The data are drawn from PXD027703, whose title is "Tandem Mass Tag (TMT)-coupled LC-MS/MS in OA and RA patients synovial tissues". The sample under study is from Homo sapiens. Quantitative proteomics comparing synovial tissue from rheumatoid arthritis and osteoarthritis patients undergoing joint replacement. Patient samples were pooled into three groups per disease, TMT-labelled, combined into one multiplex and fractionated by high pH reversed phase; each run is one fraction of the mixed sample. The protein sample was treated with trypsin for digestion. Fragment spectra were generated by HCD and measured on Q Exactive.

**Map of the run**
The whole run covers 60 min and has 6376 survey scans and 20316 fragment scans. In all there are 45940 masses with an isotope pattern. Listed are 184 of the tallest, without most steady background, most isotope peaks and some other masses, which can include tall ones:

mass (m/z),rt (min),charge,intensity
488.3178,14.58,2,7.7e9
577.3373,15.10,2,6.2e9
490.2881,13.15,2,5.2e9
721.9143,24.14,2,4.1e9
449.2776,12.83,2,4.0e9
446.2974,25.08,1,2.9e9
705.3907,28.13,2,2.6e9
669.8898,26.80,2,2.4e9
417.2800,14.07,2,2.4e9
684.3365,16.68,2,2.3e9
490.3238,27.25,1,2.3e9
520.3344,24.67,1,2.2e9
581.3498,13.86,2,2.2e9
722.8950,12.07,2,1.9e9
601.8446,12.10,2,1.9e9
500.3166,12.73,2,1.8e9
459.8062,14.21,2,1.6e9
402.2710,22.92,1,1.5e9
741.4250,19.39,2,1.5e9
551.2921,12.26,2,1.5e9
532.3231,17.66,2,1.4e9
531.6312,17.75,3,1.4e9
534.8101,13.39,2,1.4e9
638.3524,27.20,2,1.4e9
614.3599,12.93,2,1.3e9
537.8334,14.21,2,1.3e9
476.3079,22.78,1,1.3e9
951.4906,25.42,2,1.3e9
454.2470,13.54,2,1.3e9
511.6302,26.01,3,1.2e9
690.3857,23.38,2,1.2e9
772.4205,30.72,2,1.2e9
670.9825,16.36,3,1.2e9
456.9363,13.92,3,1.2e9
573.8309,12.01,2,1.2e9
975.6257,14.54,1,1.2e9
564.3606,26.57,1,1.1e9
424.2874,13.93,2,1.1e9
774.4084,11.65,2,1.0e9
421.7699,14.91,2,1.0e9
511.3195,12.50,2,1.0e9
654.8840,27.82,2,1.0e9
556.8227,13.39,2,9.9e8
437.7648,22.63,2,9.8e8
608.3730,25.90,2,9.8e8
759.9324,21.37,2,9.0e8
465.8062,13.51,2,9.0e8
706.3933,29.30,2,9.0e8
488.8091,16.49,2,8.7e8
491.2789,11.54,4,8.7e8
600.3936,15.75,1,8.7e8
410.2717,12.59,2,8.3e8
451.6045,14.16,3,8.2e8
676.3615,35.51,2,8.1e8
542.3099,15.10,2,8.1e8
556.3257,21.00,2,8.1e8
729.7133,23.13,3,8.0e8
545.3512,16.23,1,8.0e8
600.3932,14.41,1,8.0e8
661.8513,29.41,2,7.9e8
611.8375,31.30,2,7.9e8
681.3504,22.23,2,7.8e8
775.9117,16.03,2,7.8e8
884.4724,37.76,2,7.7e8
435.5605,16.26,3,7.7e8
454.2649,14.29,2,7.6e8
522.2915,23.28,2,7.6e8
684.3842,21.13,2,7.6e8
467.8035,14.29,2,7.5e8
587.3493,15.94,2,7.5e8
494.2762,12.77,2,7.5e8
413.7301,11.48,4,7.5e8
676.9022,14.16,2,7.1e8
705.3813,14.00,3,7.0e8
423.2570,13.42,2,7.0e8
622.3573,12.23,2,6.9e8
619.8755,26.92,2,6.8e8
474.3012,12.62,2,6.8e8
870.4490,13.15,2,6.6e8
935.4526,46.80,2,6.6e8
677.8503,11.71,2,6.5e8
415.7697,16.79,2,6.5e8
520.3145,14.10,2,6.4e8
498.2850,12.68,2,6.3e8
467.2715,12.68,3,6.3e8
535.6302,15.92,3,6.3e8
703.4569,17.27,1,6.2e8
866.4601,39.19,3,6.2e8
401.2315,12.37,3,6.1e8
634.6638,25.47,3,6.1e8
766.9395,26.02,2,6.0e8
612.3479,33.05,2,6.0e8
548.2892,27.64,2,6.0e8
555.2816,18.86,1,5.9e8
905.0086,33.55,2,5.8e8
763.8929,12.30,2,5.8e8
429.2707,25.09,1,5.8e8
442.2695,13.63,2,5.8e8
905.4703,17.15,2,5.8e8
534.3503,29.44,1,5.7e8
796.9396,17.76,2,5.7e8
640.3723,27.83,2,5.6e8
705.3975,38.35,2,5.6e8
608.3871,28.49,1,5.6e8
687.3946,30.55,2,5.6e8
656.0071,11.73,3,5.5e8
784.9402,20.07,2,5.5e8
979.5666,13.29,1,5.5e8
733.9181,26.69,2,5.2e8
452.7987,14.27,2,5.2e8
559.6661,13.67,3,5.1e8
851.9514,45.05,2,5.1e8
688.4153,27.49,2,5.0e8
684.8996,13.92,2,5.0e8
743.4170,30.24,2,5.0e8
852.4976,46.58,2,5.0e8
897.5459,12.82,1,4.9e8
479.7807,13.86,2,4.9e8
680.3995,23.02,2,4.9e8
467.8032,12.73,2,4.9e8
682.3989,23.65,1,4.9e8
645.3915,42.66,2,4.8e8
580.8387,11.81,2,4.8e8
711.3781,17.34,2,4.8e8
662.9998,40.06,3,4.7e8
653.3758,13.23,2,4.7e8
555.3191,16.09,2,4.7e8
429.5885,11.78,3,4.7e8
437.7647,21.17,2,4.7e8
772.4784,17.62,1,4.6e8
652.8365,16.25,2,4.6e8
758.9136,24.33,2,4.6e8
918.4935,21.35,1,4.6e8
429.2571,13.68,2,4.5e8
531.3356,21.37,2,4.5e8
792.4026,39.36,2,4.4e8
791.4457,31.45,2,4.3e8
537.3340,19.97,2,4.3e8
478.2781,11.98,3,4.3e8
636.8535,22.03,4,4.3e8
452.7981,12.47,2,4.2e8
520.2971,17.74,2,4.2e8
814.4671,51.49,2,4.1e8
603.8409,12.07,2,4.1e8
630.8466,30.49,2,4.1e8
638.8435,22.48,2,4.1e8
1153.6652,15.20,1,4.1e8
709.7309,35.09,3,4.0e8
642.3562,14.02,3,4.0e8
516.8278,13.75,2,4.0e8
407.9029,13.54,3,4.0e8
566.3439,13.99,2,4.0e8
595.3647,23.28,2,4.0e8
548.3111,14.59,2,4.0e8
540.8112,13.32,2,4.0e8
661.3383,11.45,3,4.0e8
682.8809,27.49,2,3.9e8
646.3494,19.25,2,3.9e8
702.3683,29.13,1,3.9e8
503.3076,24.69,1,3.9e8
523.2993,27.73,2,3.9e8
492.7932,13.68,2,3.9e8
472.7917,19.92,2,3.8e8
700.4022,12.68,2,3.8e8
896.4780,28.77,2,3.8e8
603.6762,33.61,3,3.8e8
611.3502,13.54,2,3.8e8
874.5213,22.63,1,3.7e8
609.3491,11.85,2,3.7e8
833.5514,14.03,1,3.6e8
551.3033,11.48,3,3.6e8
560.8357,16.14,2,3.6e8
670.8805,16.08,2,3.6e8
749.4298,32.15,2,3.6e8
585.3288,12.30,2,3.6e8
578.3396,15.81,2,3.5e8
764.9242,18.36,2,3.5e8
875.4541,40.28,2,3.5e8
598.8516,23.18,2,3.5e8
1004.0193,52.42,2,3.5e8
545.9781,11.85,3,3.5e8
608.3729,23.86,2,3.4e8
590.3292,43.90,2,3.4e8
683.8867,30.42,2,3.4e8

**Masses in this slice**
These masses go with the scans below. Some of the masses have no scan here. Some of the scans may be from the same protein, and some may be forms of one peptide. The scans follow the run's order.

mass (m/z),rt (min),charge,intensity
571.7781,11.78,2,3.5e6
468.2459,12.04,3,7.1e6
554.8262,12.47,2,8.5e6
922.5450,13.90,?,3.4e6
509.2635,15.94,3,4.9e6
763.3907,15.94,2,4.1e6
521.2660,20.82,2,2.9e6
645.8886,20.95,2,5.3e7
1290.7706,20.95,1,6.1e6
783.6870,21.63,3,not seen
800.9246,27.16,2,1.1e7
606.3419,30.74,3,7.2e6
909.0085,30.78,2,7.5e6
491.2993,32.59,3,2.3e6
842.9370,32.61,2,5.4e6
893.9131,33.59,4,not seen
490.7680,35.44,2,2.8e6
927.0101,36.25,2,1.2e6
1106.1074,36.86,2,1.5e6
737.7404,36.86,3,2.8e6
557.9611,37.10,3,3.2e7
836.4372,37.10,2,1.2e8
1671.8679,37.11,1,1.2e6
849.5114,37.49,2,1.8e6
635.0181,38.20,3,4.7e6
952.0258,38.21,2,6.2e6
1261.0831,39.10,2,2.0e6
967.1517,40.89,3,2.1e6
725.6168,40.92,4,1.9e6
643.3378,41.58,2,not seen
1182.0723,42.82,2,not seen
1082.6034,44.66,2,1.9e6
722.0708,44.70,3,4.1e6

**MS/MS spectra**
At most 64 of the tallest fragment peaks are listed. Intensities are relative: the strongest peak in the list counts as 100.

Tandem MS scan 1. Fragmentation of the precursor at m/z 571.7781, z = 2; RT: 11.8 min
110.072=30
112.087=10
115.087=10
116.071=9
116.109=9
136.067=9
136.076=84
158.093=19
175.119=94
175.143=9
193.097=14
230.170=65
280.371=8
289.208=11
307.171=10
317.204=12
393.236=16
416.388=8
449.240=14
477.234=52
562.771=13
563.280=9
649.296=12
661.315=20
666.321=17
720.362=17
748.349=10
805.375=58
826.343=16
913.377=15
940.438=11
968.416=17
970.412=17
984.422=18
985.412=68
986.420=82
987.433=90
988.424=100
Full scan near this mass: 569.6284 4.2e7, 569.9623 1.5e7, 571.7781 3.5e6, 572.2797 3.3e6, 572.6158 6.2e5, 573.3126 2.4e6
Ion assignments: 175.119 [y1 +R], 666.321 [y6], 826.343 [y7 +C[Carbamidomethyl]], 317.204 [b1 +[TMT6plex]-S], 477.234 [b2 +C[Carbamidomethyl]], 661.315 [b4 +PS], 748.349 [b5 +S], 805.375 [b6 +G], 968.416 [b7 +Y], 158.093 [y1-NH3], 649.296 [y6-NH3], 289.208 [a1], 449.240 [a2], 940.438 [a7], 562.771 [prec-H2O++], 112.087 [R-NH3 immonium], 136.076 [Y immonium], 230.170 [intact tag]
Top hit: [TMT6plex]-SC[Carbamidomethyl]PSSGYR [99%]
From: Fibulin-1 (FBLN1, P23142)

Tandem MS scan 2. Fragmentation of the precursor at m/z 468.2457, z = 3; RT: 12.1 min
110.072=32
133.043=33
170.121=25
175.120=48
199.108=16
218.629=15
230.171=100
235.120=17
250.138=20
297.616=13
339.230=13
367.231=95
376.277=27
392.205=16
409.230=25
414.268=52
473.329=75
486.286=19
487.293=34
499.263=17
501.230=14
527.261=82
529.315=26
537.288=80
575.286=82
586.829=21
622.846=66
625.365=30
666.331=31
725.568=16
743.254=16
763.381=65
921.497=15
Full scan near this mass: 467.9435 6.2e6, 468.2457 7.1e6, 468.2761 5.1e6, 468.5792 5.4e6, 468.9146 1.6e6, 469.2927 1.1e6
Ion assignments: 175.120 [y1 +R], 409.230 [y3 +PH], 537.288 [y5 +GA], 666.331 [y6 +E], 763.381 [y7 +P], 367.231 [b1 +[TMT6plex]-H], 527.261 [b2 +C[Carbamidomethyl]], 392.205 [y3-NH3], 339.230 [a1], 499.263 [a2], 235.120 [int PH], 110.072 [H immonium], 133.043 [C(cam) immonium], 230.171 [intact tag]
Top hit: [TMT6plex]-HC[Carbamidomethyl]LPEGAPHR [99%]
From: Nidogen-2 (NID2, Q14112)

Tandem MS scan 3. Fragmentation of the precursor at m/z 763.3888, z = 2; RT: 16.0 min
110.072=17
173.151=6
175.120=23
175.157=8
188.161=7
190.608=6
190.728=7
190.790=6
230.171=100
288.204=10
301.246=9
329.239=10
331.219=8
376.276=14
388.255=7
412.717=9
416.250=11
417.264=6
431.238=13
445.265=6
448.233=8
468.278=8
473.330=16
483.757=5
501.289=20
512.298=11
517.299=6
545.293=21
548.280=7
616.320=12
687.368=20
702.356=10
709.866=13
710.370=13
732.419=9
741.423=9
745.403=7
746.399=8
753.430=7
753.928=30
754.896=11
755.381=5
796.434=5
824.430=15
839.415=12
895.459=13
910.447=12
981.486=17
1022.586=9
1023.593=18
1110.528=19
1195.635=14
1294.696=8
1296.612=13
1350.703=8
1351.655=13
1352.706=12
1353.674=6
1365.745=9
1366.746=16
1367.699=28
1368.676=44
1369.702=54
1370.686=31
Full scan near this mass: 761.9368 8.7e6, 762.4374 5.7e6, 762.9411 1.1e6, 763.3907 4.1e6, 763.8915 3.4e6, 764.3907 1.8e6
Ion assignments: 175.120 [y1 +R], 431.238 [y3 +QQ], 702.356 [y6 +AAE], 839.415 [y7 +H], 910.447 [y8 +A], 981.486 [y9 +A], 1110.528 [y10 +E], 416.250 [b1 +[TMT6plex]-W], 545.293 [b2 +E], 616.320 [b3 +A], 687.368 [b4 +A], 824.430 [b5 +H], 412.717 [b5++], 895.459 [b6 +A], 448.233 [b6++], 483.757 [b7++ +A], 548.280 [b8++ +E], 1351.655 [b10 +QQ], 388.255 [a1], 517.299 [a2], 796.434 [a5], 110.072 [H immonium], 230.171 [intact tag]
Top hit: [TMT6plex]-WEAAHAAEQQR [99%]
From: a variant or close relative of HLA class I histocompatibility antigen, A alpha chain (HLA-A, P04439)

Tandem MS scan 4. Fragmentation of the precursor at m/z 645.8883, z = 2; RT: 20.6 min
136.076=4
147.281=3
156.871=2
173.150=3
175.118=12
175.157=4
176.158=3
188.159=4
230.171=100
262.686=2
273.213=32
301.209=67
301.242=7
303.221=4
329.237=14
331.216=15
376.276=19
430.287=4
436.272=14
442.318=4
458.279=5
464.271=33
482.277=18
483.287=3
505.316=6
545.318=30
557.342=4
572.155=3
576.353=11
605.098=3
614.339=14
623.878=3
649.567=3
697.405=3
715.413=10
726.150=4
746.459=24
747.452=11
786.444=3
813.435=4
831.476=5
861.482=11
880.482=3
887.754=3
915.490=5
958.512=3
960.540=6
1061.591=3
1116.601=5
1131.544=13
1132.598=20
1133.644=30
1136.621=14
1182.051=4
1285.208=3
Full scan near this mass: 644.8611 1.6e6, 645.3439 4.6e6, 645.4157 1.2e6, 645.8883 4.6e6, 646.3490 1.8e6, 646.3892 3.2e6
Ion assignments: 376.276 [y1 +K[TMT6plex]], 505.316 [y2 +E], 576.353 [y3 +A], 746.459 [y5 +VA], 861.482 [y6 +D], 960.540 [y7 +V], 331.216 [b1 +[TMT6plex]-T], 430.287 [b2 +V], 545.318 [b3 +D], 715.413 [b5 +VA], 786.444 [b6 +A], 915.490 [b7 +E], 697.405 [b5-H2O], 303.221 [a1], 230.171 [intact tag]
Top hit: [TMT6plex]-TVDVAAEK[TMT6plex] [99%]
From: SAP domain-containing ribonucleoprotein (SARNP, P82979)

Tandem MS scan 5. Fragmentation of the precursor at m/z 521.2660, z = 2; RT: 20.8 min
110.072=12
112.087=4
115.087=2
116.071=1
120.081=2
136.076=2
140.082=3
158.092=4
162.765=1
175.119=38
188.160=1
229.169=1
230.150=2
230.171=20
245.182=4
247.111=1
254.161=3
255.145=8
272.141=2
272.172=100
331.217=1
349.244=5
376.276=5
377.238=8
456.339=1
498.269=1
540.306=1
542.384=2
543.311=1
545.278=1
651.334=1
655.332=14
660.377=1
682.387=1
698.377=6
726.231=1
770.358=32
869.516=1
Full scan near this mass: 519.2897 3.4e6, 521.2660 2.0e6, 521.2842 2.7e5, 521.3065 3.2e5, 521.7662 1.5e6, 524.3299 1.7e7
Ion assignments: -
Top hit: no peptide assigned

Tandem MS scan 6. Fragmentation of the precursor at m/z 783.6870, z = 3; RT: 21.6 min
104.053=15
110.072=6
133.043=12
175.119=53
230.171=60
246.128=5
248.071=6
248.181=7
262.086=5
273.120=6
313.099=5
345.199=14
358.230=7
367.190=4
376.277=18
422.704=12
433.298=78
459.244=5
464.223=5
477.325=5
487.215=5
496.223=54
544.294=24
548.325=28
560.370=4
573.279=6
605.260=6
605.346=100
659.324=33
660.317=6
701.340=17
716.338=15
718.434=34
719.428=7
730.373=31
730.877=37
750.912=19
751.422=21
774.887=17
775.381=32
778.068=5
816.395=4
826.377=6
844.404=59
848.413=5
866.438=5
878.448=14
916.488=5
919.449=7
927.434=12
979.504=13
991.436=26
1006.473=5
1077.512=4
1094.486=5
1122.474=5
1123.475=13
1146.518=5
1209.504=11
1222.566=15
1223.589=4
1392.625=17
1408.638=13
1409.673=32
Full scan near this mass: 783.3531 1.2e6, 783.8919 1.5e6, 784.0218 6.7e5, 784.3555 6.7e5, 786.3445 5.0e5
Ion assignments: -
Top hit: no peptide assigned
A peptide near this m/z would explain some peaks: [TMT6plex]-DNNQFASASLDR [z=2] - 175.119 [y1], 459.244 [b2], 573.279 [b3], 701.340 [b4], 848.413 [b5], 866.438 [y8], 919.449 [b6], 1006.473 [b7], 1077.512 [b8]

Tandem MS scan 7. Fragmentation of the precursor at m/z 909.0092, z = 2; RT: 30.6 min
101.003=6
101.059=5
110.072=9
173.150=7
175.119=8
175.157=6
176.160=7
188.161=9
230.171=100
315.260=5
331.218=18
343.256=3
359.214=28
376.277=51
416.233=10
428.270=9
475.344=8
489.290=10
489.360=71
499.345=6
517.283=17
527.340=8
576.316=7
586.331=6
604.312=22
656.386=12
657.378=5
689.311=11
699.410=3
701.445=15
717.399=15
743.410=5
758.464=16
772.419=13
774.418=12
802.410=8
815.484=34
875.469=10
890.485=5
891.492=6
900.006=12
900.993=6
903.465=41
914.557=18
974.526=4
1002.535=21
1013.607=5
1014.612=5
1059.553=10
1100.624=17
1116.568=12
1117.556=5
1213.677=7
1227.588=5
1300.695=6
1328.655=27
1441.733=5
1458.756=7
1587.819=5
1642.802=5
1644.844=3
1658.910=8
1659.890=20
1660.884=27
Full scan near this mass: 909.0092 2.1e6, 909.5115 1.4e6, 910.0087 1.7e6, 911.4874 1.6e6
Ion assignments: 376.277 [y1 +K[TMT6plex]], 489.360 [y2 +L], 701.445 [y4 +PD], 758.464 [y5 +G], 815.484 [y6 +G], 914.557 [y7 +V], 1100.624 [y9 +GE], 359.214 [b1 +[TMT6plex]-E], 416.233 [b2 +G], 517.283 [b3 +T], 604.312 [b4 +S], 717.399 [b5 +L], 774.418 [b6 +G], 903.465 [b7 +E], 1002.535 [b8 +V], 1059.553 [b9 +G], 1116.568 [b10 +G], 1328.655 [b12 +PD], 1441.733 [b13 +L], 331.218 [a1], 489.290 [a3], 576.316 [a4], 875.469 [a7], 900.006 [prec-H2O++], 230.171 [intact tag]
Top hit: [TMT6plex]-EGTSLGEVGGPDLK[TMT6plex] [99%]
From: Nidogen-2 (NID2, Q14112)

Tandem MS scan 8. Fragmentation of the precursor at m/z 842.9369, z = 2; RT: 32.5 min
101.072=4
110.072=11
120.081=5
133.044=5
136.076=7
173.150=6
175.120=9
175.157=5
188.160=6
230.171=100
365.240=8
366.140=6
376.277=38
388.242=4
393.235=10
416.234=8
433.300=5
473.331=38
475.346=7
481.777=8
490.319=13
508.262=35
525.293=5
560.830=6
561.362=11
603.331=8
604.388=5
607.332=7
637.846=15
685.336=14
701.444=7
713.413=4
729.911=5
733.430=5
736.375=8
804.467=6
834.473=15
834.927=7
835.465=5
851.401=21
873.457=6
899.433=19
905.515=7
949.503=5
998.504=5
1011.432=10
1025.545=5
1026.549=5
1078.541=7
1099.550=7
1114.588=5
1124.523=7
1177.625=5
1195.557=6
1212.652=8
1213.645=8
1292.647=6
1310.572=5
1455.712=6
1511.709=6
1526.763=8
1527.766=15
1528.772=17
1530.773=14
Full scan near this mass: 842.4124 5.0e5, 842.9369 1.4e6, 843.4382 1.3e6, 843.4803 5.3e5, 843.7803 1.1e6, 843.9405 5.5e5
Ion assignments: 376.277 [y1 +K[TMT6plex]], 1078.541 [y8], 1177.625 [y9 +V], 1292.647 [y10 +D], 393.235 [b1 +[TMT6plex]-Y], 508.262 [b2 +D], 607.332 [b3 +V], 603.331 [y3-NH3], 365.240 [a1], 101.072 [Q immonium], 136.076 [Y immonium], 230.171 [intact tag]
Top hit: [TMT6plex]-YDVAAMGQDEK[TMT6plex] [90%]
From: Melanoma-associated antigen B6B (MAGEB6B, A0A0J9YX57)

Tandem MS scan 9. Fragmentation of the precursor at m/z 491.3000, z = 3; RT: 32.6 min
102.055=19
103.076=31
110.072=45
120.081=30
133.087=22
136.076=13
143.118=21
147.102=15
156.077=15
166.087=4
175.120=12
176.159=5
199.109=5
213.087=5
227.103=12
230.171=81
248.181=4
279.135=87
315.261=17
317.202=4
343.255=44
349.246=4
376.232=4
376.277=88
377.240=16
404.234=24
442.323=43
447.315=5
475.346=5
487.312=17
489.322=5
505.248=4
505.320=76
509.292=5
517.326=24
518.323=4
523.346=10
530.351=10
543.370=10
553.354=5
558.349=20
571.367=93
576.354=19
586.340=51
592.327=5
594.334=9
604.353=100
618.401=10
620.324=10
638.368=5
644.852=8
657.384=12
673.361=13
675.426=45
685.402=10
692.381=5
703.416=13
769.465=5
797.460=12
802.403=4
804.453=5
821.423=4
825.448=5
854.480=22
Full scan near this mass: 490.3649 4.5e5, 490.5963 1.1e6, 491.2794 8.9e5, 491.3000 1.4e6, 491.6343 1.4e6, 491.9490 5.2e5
Ion assignments: 376.277 [y1 +K[TMT6plex]], 505.320 [y2 +E], 618.401 [y3 +L], 675.426 [y4 +G], 343.255 [b1 +[TMT6plex]-L], 442.323 [b2 +V], 571.367 [b3 +E], 797.460 [b5 +PE], 854.480 [b6 +G], 487.312 [y2-H2O], 553.354 [b3-H2O], 315.261 [a1], 543.370 [a3], 769.465 [a5], 102.055 [E immonium], 230.171 [intact tag]
Top hit: [TMT6plex]-LVEPEGLEK[TMT6plex] [99%]
From: Alpha-2-macroglobulin (A2M, P01023)

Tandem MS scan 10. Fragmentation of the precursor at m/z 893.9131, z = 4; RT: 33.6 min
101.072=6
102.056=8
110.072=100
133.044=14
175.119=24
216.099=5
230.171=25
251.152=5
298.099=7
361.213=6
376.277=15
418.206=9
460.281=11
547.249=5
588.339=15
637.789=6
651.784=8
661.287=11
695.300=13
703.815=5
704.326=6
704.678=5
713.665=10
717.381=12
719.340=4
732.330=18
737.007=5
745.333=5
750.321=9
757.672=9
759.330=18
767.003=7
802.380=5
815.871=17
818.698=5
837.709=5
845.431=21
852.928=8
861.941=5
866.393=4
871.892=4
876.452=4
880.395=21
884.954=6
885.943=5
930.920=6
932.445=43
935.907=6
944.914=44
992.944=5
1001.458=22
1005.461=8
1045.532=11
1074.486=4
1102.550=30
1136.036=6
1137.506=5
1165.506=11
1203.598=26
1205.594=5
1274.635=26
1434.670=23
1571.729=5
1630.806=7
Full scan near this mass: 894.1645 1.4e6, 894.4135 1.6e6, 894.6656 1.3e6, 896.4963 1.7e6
Ion assignments: 175.119 [y1 +R], 418.206 [y3 +QD], 547.249 [y4 +E], 661.287 [y5 +N], 732.330 [y6 +A], 932.445 [y8 +SL], 1045.532 [y9 +I], 1102.550 [y10 +G], 1203.598 [y11 +T], 1274.635 [y12 +A], 1434.670 [y13 +C[Carbamidomethyl]], 1571.729 [y14 +H], 1136.036 [y20++], 361.213 [b1 +[TMT6plex]-M], 460.281 [b2 +V], 588.339 [b3 +Q], 717.381 [b4 +E], 1165.506 [b7 +QC[Carbamidomethyl]C[Carbamidomethyl]], 651.784 [b8++ +H], 695.300 [b9++ +S], 759.330 [b10++ +Q], 815.871 [b11++ +L], 880.395 [b12++ +E], 944.914 [b13++ +E], 1001.458 [b14++ +L], 713.665 [b15+++ +H], 767.003 [b16+++ +C[Carbamidomethyl]], 750.321 [b10-H2O++], 935.907 [b13-H2O++], 992.944 [b14-NH3++], 1137.506 [a7], 216.099 [int SQ], 251.152 [int LH], 298.099 [int C[Carbamidomethyl]H], 101.072 [Q immonium], 102.056 [E immonium], 110.072 [H immonium], 133.044 [C(cam) immonium], 230.171 [intact tag]
Top hit: [TMT6plex]-MVQEQC[Carbamidomethyl]C[Carbamidomethyl]HSQLEELHC[Carbamidomethyl]ATGISLANEQDR [99%]
From: Fibulin-1 (FBLN1, P23142)

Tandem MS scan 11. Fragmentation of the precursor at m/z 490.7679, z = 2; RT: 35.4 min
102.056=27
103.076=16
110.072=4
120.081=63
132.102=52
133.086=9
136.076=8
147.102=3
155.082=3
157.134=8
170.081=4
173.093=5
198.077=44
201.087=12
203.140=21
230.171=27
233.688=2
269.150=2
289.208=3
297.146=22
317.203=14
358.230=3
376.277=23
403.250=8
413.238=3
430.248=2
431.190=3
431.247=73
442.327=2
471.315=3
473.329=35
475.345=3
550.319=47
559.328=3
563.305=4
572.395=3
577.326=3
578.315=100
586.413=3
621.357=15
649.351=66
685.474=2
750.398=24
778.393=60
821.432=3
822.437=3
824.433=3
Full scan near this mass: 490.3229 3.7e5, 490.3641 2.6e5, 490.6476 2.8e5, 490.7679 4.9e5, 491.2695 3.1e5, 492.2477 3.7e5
Ion assignments: 132.102 [y1 +L], 203.140 [y2 +A], 317.203 [b1 +[TMT6plex]-S], 431.247 [b2 +N], 578.315 [b3 +F], 649.351 [b4 +A], 778.393 [b5 +E], 413.238 [b2-H2O], 289.208 [a1], 403.250 [a2], 550.319 [a3], 621.357 [a4], 750.398 [a5], 173.093 [int AE-CO], 201.087 [int AE], 102.056 [E immonium], 120.081 [F immonium], 230.171 [intact tag]
Top hit: [TMT6plex]-SNFAEAL [98%]
From: Protein disulfide-isomerase (P4HB, P07237)

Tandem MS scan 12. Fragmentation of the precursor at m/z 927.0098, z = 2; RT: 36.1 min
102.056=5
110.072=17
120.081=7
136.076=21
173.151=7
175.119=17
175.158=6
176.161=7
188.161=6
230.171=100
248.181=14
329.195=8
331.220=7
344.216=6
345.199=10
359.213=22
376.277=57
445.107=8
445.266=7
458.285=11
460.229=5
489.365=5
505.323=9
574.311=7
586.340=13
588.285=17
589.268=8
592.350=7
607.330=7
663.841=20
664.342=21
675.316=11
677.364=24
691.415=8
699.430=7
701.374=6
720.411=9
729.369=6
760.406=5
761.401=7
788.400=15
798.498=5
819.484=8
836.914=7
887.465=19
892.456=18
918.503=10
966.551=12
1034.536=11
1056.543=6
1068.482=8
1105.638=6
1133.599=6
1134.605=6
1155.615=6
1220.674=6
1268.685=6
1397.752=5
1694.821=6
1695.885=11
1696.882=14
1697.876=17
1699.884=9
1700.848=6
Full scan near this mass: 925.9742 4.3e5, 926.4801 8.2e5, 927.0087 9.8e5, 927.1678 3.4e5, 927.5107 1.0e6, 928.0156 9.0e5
Ion assignments: 376.277 [y1 +K[TMT6plex]], 592.350 [y3 +TD], 720.411 [y4 +Q], 819.484 [y5 +V], 966.551 [y6 +F], 344.216 [b1 +[TMT6plex]-N], 588.285 [b3 +ED], 675.316 [b4 +S], 788.400 [b5 +L], 887.465 [b6 +V], 1034.536 [b7 +F], 1133.599 [b8 +V], 445.266 [a2], 760.406 [a5], 918.503 [prec-NH3++], 102.056 [E immonium], 120.081 [F immonium], 230.171 [intact tag], 1134.605 [b8 13C]
Top hit: [TMT6plex]-NEDSLVFVQTDK[TMT6plex] [99%]
From: Alpha-2-macroglobulin (A2M, P01023)

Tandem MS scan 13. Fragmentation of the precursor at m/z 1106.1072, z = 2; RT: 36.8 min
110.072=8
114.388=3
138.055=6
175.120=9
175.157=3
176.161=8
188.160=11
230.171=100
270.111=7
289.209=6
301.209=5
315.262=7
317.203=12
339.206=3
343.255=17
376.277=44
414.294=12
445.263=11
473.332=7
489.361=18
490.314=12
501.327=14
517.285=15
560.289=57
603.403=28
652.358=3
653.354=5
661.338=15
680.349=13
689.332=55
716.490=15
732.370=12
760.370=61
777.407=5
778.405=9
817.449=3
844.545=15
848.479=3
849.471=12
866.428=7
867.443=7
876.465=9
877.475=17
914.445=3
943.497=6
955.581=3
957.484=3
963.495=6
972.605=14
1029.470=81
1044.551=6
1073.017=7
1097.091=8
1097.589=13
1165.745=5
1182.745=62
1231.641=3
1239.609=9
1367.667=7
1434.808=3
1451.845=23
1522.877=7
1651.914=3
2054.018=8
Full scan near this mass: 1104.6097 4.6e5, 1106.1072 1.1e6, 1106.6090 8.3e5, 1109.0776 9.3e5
Ion assignments: 376.277 [y1 +K[TMT6plex]], 489.361 [y2 +L], 603.403 [y3 +N], 716.490 [y4 +L], 844.545 [y5 +Q], 972.605 [y6 +Q], 1182.745 [y8 +PI], 1451.845 [y11 +PGD], 1522.877 [y12 +A], 1651.914 [y13 +E], 317.203 [b1 +[TMT6plex]-S], 445.263 [b2 +Q], 560.289 [b3 +D], 689.332 [b4 +E], 760.370 [b5 +A], 914.445 [b7 +PG], 1029.470 [b8 +D], 1239.609 [b10 +PI], 1367.667 [b11 +Q], 955.581 [y6-NH3], 1434.808 [y11-NH3], 289.209 [a1], 661.338 [a4], 732.370 [a5], 1097.589 [prec-NH3++], 270.111 [int PGD], 339.206 [int PIQ], 230.171 [intact tag]
Top hit: [TMT6plex]-SQDEAPGDPIQQLNLK[TMT6plex] [99%]
From: Fermitin family homolog 3 (FERMT3, Q86UX7)

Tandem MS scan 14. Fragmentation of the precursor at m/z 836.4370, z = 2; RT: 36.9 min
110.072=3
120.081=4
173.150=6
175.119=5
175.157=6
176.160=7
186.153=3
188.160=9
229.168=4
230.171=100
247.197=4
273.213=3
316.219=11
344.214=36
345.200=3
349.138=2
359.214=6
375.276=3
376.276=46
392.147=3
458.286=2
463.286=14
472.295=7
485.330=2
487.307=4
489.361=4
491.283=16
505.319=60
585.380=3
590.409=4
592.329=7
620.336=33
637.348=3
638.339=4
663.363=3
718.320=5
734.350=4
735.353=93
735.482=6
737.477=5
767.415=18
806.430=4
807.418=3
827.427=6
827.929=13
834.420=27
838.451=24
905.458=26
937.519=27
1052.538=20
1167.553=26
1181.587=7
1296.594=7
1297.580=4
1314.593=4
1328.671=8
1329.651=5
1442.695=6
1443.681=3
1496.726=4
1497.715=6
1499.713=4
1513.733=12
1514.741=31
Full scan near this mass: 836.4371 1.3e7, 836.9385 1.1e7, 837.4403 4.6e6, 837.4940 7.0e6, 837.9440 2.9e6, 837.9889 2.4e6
Ion assignments: 376.276 [y1 +K[TMT6plex]], 505.319 [y2 +E], 767.415 [y4 +FD], 838.451 [y5 +A], 937.519 [y6 +V], 1181.587 [y8 +ED], 1328.671 [y9 +F], 344.214 [b1 +[TMT6plex]-N], 491.283 [b2 +F], 735.353 [b4 +ED], 834.420 [b5 +V], 905.458 [b6 +A], 1167.553 [b8 +FD], 1296.594 [b9 +E], 487.307 [y2-H2O], 718.320 [b4-NH3], 316.219 [a1], 463.286 [a2], 592.329 [a3], 806.430 [a5], 827.427 [prec-H2O++], 827.929 [prec-NH3++], 392.147 [int FED], 120.081 [F immonium], 230.171 [intact tag]
Top hit: [TMT6plex]-NFEDVAFDEK[TMT6plex] [99%]
From: Protein disulfide-isomerase (P4HB, P07237)

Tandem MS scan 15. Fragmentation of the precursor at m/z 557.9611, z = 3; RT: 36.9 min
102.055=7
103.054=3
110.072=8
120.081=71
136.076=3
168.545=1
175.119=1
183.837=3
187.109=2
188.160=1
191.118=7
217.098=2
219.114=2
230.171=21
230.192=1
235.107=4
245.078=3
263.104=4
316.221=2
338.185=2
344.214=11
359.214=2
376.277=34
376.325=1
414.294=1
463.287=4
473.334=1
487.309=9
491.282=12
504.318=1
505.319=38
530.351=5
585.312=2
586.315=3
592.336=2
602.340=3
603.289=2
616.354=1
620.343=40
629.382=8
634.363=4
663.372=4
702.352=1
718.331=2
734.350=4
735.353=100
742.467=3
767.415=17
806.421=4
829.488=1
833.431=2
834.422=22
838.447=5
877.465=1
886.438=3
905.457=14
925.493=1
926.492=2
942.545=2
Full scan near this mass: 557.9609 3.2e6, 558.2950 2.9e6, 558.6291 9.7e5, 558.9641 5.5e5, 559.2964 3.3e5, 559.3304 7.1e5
Same neutral mass as scan 14, at another charge and at about the same time. Recurring here: that scan's b2, b4, b5, b6, y1, y2, y4 and y5.
Ion assignments: 376.277 [y1 +K[TMT6plex]], 505.319 [y2 +E], 620.343 [y3 +D], 767.415 [y4 +F], 838.447 [y5 +A], 344.214 [b1 +[TMT6plex]-N], 491.282 [b2 +F], 735.353 [b4 +ED], 834.422 [b5 +V], 905.457 [b6 +A], 487.309 [y2-H2O], 602.340 [y3-H2O], 718.331 [b4-NH3], 316.221 [a1], 463.287 [a2], 592.336 [a3], 806.421 [a5], 877.465 [a6], 191.118 [int AF-CO], 219.114 [int AF], 235.107 [int FD-CO], 245.078 [int ED], 263.104 [int FD], 102.055 [E immonium], 120.081 [F immonium], 230.171 [intact tag]
Top hit: [TMT6plex]-NFEDVAFDEK[TMT6plex] [99%]
From: Protein disulfide-isomerase (P4HB, P07237)

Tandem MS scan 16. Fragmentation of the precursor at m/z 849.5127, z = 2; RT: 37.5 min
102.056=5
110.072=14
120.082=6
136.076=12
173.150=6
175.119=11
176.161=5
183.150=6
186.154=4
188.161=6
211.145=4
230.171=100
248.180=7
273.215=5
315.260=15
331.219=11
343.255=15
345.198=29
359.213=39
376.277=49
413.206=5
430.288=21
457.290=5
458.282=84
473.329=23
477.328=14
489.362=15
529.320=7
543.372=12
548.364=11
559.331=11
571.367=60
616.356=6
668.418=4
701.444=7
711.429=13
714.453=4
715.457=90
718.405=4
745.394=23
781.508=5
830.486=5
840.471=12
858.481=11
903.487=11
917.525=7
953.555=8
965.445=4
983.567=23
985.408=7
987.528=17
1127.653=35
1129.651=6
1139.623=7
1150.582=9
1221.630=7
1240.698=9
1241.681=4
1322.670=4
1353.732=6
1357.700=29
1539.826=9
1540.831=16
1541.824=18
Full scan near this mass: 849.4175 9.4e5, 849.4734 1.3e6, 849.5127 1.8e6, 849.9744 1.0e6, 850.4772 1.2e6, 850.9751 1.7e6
Ion assignments: 376.277 [y1 +K[TMT6plex]], 489.362 [y2 +L], 715.457 [y4 +PE], 830.486 [y5 +D], 917.525 [y6 +S], 1127.653 [y8 +PI], 359.213 [b1 +[TMT6plex]-E], 458.282 [b2 +V], 571.367 [b3 +I], 668.418 [b4 +P], 781.508 [b5 +I], 983.567 [b7 +SD], 331.219 [a1], 430.288 [a2], 543.372 [a3], 183.150 [int IP-CO], 211.145 [int IP], 413.206 [int PISD], 102.056 [E immonium], 230.171 [intact tag]
Top hit: [TMT6plex]-EVIPISDPELK[TMT6plex] [99%]
From: Serine/threonine-protein phosphatase 4 regulatory subunit 3A (PPP4R3A, Q6IN85)

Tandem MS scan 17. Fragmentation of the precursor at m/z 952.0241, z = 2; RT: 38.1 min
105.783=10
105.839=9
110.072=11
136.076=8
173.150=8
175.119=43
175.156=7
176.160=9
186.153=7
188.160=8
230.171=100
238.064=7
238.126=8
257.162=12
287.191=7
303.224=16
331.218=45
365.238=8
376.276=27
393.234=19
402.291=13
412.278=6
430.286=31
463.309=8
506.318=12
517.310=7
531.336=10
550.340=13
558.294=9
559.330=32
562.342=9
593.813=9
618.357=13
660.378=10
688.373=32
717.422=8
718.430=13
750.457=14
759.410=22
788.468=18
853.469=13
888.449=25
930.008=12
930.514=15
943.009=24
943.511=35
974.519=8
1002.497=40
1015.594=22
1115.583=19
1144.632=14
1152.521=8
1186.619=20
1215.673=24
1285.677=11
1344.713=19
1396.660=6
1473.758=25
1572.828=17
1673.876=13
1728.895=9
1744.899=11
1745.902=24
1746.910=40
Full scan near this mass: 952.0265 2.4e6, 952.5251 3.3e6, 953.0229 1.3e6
Ion assignments: 175.119 [y1 +R], 517.310 [y5], 618.357 [y6 +T], 717.422 [y7 +V], 788.468 [y8 +A], 1015.594 [y10 +NI], 1144.632 [y11 +E], 1215.673 [y12 +A], 1344.713 [y13 +E], 1572.828 [y15 +VE], 331.218 [b1 +[TMT6plex]-T], 430.286 [b2 +V], 559.330 [b3 +E], 688.373 [b4 +E], 759.410 [b5 +A], 888.449 [b6 +E], 1002.497 [b7 +N], 1115.583 [b8 +I], 1186.619 [b9 +A], 1285.677 [b10 +V], 1473.758 [b12 +TS], 257.162 [y2-NH3], 412.278 [b2-H2O], 303.224 [a1], 402.291 [a2], 531.336 [a3], 660.378 [a4], 943.009 [prec-H2O++], 943.511 [prec-NH3++], 230.171 [intact tag]
Top hit: [TMT6plex]-TVEEAENIAVTSGVVR [99%]
From: Gamma-synuclein (SNCG, O76070)
Probably mixed in: [TMT6plex]-YIC[Carbamidomethyl]ENQDSISSK[TMT6plex] [z=2] - 376.276 [y1], 463.309 [y2], 506.318 [b2], 550.340 [y3], 750.457 [y5], 1152.521 [b7], 1396.660 [y10]

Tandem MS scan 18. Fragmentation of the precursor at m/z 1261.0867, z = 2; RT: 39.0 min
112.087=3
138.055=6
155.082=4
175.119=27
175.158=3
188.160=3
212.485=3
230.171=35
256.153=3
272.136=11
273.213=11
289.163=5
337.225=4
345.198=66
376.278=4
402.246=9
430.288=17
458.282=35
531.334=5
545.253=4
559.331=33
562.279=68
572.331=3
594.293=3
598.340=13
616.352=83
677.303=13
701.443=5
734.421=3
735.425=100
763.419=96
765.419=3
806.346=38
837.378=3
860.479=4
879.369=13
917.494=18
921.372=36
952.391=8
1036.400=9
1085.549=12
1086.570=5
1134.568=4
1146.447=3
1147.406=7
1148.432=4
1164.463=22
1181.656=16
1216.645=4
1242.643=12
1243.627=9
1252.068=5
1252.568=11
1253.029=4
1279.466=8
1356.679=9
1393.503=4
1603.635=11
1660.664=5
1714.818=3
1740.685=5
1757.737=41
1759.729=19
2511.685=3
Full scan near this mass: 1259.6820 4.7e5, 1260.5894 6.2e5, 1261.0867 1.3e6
Ion assignments: 175.119 [y1 +R], 289.163 [y2 +N], 402.246 [y3 +I], 562.279 [y4 +C[Carbamidomethyl]], 677.303 [y5 +D], 806.346 [y6 +E], 921.372 [y7 +N[Deamidated]], 1036.400 [y8 +D], 1164.463 [y9 +Q], 1660.664 [y14], 1757.737 [y15 +P], 879.369 [y15++], 345.198 [b1 +[TMT6plex]-D], 458.282 [b2 +L], 559.331 [b3 +T], 616.352 [b4 +G], 763.419 [b5 +F], 860.479 [b6 +P], 917.494 [b7 +G], 1714.818 [b14], 272.136 [y2-NH3], 545.253 [y4-NH3], 1146.447 [y9-H2O], 598.340 [b4-H2O], 430.288 [a2], 531.334 [a3], 735.425 [a5], 1252.068 [prec-NH3++], 155.082 [int PG], 112.087 [R-NH3 immonium], 230.171 [intact tag], 1252.568 [prec-NH3++ 13C]
Top hit: [TMT6plex]-DLTGFPGPLNDQDN[Deamidated]EDC[Carbamidomethyl]INR selected as M+1 [90%]
From: Alpha-2-macroglobulin (A2M, P01023)

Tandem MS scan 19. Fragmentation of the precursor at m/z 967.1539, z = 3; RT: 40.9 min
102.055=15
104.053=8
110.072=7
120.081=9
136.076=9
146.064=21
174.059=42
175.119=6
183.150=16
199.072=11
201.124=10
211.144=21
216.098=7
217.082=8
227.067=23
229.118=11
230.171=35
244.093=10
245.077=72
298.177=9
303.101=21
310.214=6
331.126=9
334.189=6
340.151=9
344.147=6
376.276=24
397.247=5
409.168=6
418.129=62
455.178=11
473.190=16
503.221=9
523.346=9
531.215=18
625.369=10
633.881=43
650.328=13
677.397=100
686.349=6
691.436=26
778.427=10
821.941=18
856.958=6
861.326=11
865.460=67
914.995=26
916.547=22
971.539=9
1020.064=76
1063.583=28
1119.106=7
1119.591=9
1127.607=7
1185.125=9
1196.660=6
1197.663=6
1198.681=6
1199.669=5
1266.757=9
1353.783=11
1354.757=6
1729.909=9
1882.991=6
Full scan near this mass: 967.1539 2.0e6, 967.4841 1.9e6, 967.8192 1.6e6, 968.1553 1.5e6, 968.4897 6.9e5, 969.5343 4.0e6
Ion assignments: 376.276 [y1 +K[TMT6plex]], 523.346 [y2 +F], 691.436 [y4 +PA], 916.547 [y6 +PQ], 1266.757 [y9 +PPR], 633.881 [y9++], 1353.783 [y10 +S], 677.397 [y10++], 778.427 [y12++ +SD], 821.941 [y13++ +S], 1729.909 [y14 +S], 865.460 [y14++], 914.995 [y15++ +V], 971.539 [y16++ +L], 1020.064 [y17++ +P], 1063.583 [y18++ +S], 1127.607 [y19++ +Q], 1185.125 [y20++ +D], 174.059 [b1 +[Acetyl]-M], 303.101 [b2 +E], 418.129 [b3 +D], 531.215 [b4 +L], 861.326 [b7 +DQS], 625.369 [y9-NH3++], 146.064 [a1], 503.221 [a4], 183.150 [int PL-CO], 201.124 [int DL-CO], 211.144 [int PL], 216.098 [int QS], 217.082 [int ED-CO], 227.067 [int ED-H2O], 229.118 [int DL], 244.093 [int DQ], 245.077 [int ED], 298.177 [int SPL], 310.214 [int PLV], 331.126 [int DQS], 344.147 [int DLD], 397.247 [int SPLV], 473.190 [int EDLD], 102.055 [E immonium], 104.053 [M immonium], 120.081 [F immonium], 230.171 [intact tag]
Top hit: [Acetyl]-MEDLDQSPLVSSSDSPPRPQPAFK[TMT6plex] [99%]
From: Reticulon-4 (RTN4, Q9NQC3)

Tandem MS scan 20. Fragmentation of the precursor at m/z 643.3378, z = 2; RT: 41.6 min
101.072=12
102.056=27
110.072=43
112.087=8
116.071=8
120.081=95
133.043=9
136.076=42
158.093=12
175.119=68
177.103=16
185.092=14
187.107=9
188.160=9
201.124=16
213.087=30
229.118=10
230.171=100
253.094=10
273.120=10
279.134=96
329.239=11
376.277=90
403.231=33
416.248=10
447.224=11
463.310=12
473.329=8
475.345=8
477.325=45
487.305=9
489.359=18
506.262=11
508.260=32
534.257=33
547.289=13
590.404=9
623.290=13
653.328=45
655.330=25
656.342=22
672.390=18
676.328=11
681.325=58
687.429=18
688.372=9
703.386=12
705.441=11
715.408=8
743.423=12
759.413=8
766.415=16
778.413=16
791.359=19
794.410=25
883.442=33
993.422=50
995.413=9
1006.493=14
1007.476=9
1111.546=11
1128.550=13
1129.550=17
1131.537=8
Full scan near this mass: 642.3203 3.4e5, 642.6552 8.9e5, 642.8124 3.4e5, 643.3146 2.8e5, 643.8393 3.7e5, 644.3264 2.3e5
Ion assignments: 175.119 [y1 +R], 403.231 [y3 +LD], 778.413 [y6 +FID], 447.224 [y7++ +D], 508.260 [b2 +[TMT6plex]-YD], 655.330 [b3 +F], 883.442 [b5 +ID], 1111.546 [b7 +LD], 158.093 [y1-NH3], 273.120 [y2-NH3], 112.087 [R-NH3 immonium], 120.081 [F immonium], 136.076 [Y immonium], 230.171 [intact tag]
Top hit: [TMT6plex]-YDFIDLDR [98%]
From: Dipeptidyl peptidase 8 (DPP8, Q6V1X1)

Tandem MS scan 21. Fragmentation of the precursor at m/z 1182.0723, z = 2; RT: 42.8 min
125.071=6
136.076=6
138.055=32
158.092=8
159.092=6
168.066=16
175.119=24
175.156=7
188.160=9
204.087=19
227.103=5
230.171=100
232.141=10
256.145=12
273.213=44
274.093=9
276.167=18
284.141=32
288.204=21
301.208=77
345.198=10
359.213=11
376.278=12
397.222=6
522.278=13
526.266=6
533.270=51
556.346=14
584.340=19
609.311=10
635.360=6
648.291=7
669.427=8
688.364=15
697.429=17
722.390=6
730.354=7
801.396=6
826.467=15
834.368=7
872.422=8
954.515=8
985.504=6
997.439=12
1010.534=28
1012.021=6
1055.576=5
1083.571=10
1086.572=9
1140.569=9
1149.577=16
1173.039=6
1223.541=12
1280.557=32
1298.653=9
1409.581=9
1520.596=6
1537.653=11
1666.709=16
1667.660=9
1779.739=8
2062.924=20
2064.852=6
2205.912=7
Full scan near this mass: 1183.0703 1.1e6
Ion assignments: 175.119 [y1 +R], 276.167 [y2 +T], 533.270 [y4 +QE], 648.291 [y5 +D], 834.368 [y6 +W], 997.439 [y7 +Y], 1223.541 [y9 +PE], 1280.557 [y10 +G], 1409.581 [y11 +E], 1537.653 [y12 +Q], 1666.709 [y13 +E], 2062.924 [y16 +PWI], 301.208 [b1 +[TMT6plex]-A], 584.340 [b3 +PW], 697.429 [b4 +I], 826.467 [b5 +E], 954.515 [b6 +Q], 1083.571 [b7 +E], 158.092 [y1-NH3], 273.213 [a1], 556.346 [a3], 669.427 [a4], 1055.576 [a7], 1173.039 [prec-H2O++], 227.103 [int PE], 256.145 [int PW-CO], 284.141 [int PW], 397.222 [int PWI], 526.266 [int PWIE], 136.076 [Y immonium], 159.092 [W immonium], 230.171 [intact tag]
Top hit: [TMT6plex]-APWIEQEGPEYWDQETR [90%]
From: HLA class I histocompatibility antigen, A alpha chain (HLA-A, P04439)

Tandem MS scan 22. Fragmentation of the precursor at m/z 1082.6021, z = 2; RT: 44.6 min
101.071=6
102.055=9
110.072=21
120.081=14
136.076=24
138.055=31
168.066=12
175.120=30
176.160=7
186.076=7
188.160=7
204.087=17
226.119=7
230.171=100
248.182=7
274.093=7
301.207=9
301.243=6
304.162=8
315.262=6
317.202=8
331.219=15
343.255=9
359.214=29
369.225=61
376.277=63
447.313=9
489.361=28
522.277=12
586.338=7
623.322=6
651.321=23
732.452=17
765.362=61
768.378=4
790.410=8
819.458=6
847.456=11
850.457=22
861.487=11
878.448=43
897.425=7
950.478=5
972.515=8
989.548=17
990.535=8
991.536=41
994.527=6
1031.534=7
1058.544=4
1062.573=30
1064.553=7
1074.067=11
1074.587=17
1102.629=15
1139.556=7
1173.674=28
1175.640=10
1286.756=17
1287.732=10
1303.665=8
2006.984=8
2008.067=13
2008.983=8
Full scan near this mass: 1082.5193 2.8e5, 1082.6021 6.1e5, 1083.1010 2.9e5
Ion assignments: 376.277 [y1 +K[TMT6plex]], 489.361 [y2 +L], 732.452 [y4 +NE], 861.487 [y5 +E], 989.548 [y6 +Q], 1102.629 [y7 +L], 1173.674 [y8 +A], 1286.756 [y9 +I], 359.214 [b1 +[TMT6plex]-E], 522.277 [b2 +Y], 651.321 [b3 +E], 765.362 [b4 +N], 878.448 [b5 +I], 991.536 [b6 +I], 1062.573 [b7 +A], 1175.640 [b8 +L], 972.515 [y6-NH3], 331.219 [a1], 623.322 [a3], 850.457 [a5], 101.071 [Q immonium], 102.055 [E immonium], 136.076 [Y immonium], 230.171 [intact tag]
Top hit: [TMT6plex]-EYENIIALQENELK[TMT6plex] [99%]
From: Nucleobindin-2 (NUCB2, P80303)

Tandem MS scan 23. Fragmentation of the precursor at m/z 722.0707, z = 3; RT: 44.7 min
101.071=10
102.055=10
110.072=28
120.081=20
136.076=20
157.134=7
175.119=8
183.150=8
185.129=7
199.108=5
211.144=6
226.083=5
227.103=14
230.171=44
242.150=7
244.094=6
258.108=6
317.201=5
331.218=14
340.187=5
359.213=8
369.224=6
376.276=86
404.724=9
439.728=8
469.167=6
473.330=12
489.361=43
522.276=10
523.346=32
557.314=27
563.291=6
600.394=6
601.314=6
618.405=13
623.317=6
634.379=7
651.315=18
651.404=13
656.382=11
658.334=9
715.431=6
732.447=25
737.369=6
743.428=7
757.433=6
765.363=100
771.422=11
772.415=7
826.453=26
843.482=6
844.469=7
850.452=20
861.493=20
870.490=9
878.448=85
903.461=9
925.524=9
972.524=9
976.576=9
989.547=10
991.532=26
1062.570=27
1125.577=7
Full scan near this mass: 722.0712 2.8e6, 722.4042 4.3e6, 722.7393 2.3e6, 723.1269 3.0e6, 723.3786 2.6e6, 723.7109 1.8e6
Same neutral mass as scan 22, at another charge and at about the same time. The peaks in common include scan 22's b5, b6, b7, y1, y2, y4, y5 and y6.
Ion assignments: 376.276 [y1 +K[TMT6plex]], 489.361 [y2 +L], 618.405 [y3 +E], 732.447 [y4 +N], 861.493 [y5 +E], 989.547 [y6 +Q], 359.213 [b1 +[TMT6plex]-E], 522.276 [b2 +Y], 651.315 [b3 +E], 765.363 [b4 +N], 878.448 [b5 +I], 991.532 [b6 +I], 1062.570 [b7 +A], 600.394 [y3-H2O], 843.482 [y5-H2O], 844.469 [y5-NH3], 972.524 [y6-NH3], 331.218 [a1], 737.369 [a4], 850.452 [a5], 157.134 [int IA-CO], 185.129 [int IA], 226.083 [int EN-H2O], 242.150 [int LQ], 244.094 [int EN], 258.108 [int QE], 101.071 [Q immonium], 102.055 [E immonium], 136.076 [Y immonium], 230.171 [intact tag]
Top hit: [TMT6plex]-EYENIIALQENELK[TMT6plex] [99%]
From: Nucleobindin-2 (NUCB2, P80303)

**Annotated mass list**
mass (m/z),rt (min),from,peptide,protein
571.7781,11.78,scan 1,[TMT6plex]-SC[Carbamidomethyl]PSSGYR,FBLN1
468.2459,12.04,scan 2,[TMT6plex]-HC[Carbamidomethyl]LPEGAPHR,NID2
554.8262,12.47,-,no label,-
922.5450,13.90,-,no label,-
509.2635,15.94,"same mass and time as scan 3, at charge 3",[TMT6plex]-WEAAHAAEQQR,a variant or close relative of HLA-A
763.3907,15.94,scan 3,[TMT6plex]-WEAAHAAEQQR,a variant or close relative of HLA-A
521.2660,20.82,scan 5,no label,-
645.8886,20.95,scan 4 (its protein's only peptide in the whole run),[TMT6plex]-TVDVAAEK[TMT6plex],SARNP (rests on one peptide)
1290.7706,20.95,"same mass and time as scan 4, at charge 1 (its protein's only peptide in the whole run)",[TMT6plex]-TVDVAAEK[TMT6plex],SARNP (rests on one peptide)
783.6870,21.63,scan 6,no label,-
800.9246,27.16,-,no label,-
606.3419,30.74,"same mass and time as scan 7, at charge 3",[TMT6plex]-EGTSLGEVGGPDLK[TMT6plex],NID2
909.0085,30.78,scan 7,[TMT6plex]-EGTSLGEVGGPDLK[TMT6plex],NID2
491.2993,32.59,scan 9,[TMT6plex]-LVEPEGLEK[TMT6plex],A2M
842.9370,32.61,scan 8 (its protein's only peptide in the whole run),[TMT6plex]-YDVAAMGQDEK[TMT6plex],MAGEB6B (rests on one peptide)
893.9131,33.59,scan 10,[TMT6plex]-MVQEQC[Carbamidomethyl]C[Carbamidomethyl]HSQLEELHC[Carbamidomethyl]ATGISLANEQDR,FBLN1
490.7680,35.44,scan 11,[TMT6plex]-SNFAEAL,P4HB
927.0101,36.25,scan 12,[TMT6plex]-NEDSLVFVQTDK[TMT6plex],A2M
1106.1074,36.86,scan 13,[TMT6plex]-SQDEAPGDPIQQLNLK[TMT6plex],FERMT3
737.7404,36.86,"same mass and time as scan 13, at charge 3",[TMT6plex]-SQDEAPGDPIQQLNLK[TMT6plex],FERMT3
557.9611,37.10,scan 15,[TMT6plex]-NFEDVAFDEK[TMT6plex],P4HB
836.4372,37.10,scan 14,[TMT6plex]-NFEDVAFDEK[TMT6plex],P4HB
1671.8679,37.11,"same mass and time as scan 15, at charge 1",[TMT6plex]-NFEDVAFDEK[TMT6plex],P4HB
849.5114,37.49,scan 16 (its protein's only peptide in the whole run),[TMT6plex]-EVIPISDPELK[TMT6plex],PPP4R3A (rests on one peptide)
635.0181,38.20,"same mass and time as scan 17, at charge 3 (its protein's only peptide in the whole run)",[TMT6plex]-TVEEAENIAVTSGVVR,SNCG (rests on one peptide)
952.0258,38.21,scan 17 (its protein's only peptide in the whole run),[TMT6plex]-TVEEAENIAVTSGVVR,SNCG (rests on one peptide)
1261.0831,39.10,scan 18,[TMT6plex]-DLTGFPGPLNDQDN[Deamidated]EDC[Carbamidomethyl]INR selected as M+1,A2M
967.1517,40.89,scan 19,[Acetyl]-MEDLDQSPLVSSSDSPPRPQPAFK[TMT6plex],RTN4
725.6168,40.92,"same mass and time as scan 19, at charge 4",[Acetyl]-MEDLDQSPLVSSSDSPPRPQPAFK[TMT6plex],RTN4
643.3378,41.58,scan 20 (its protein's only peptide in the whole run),[TMT6plex]-YDFIDLDR,DPP8 (rests on one peptide)
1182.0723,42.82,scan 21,[TMT6plex]-APWIEQEGPEYWDQETR,HLA-A
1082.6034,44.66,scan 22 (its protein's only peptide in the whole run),[TMT6plex]-EYENIIALQENELK[TMT6plex],NUCB2 (rests on one peptide)
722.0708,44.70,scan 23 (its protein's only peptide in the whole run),[TMT6plex]-EYENIIALQENELK[TMT6plex],NUCB2 (rests on one peptide)

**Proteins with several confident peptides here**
- Scans 1 and 10: 2 peptides of Fibulin-1 (FBLN1, P23142). These scans cover residues 63-90 and 508-515 of its 703 residues.
- Scans 2 and 7: 2 peptides of Nidogen-2 (NID2, Q14112). These scans cover residues 367-380 and 522-531 of its 1375 residues.
- Scans 3 and 21: 2 peptides of HLA class I histocompatibility antigen, A alpha chain (HLA-A, P04439) or of its close relatives.
- Scans 9, 12 and 18: 3 peptides of Alpha-2-macroglobulin (A2M, P01023). These scans cover residues 124-135, 626-645 and 904-912 of its 1474 residues.
- Scans 11, 14 and 15: 2 peptides of Protein disulfide-isomerase (P4HB, P07237). These scans cover residues 32-38 and 376-385 of its 508 residues.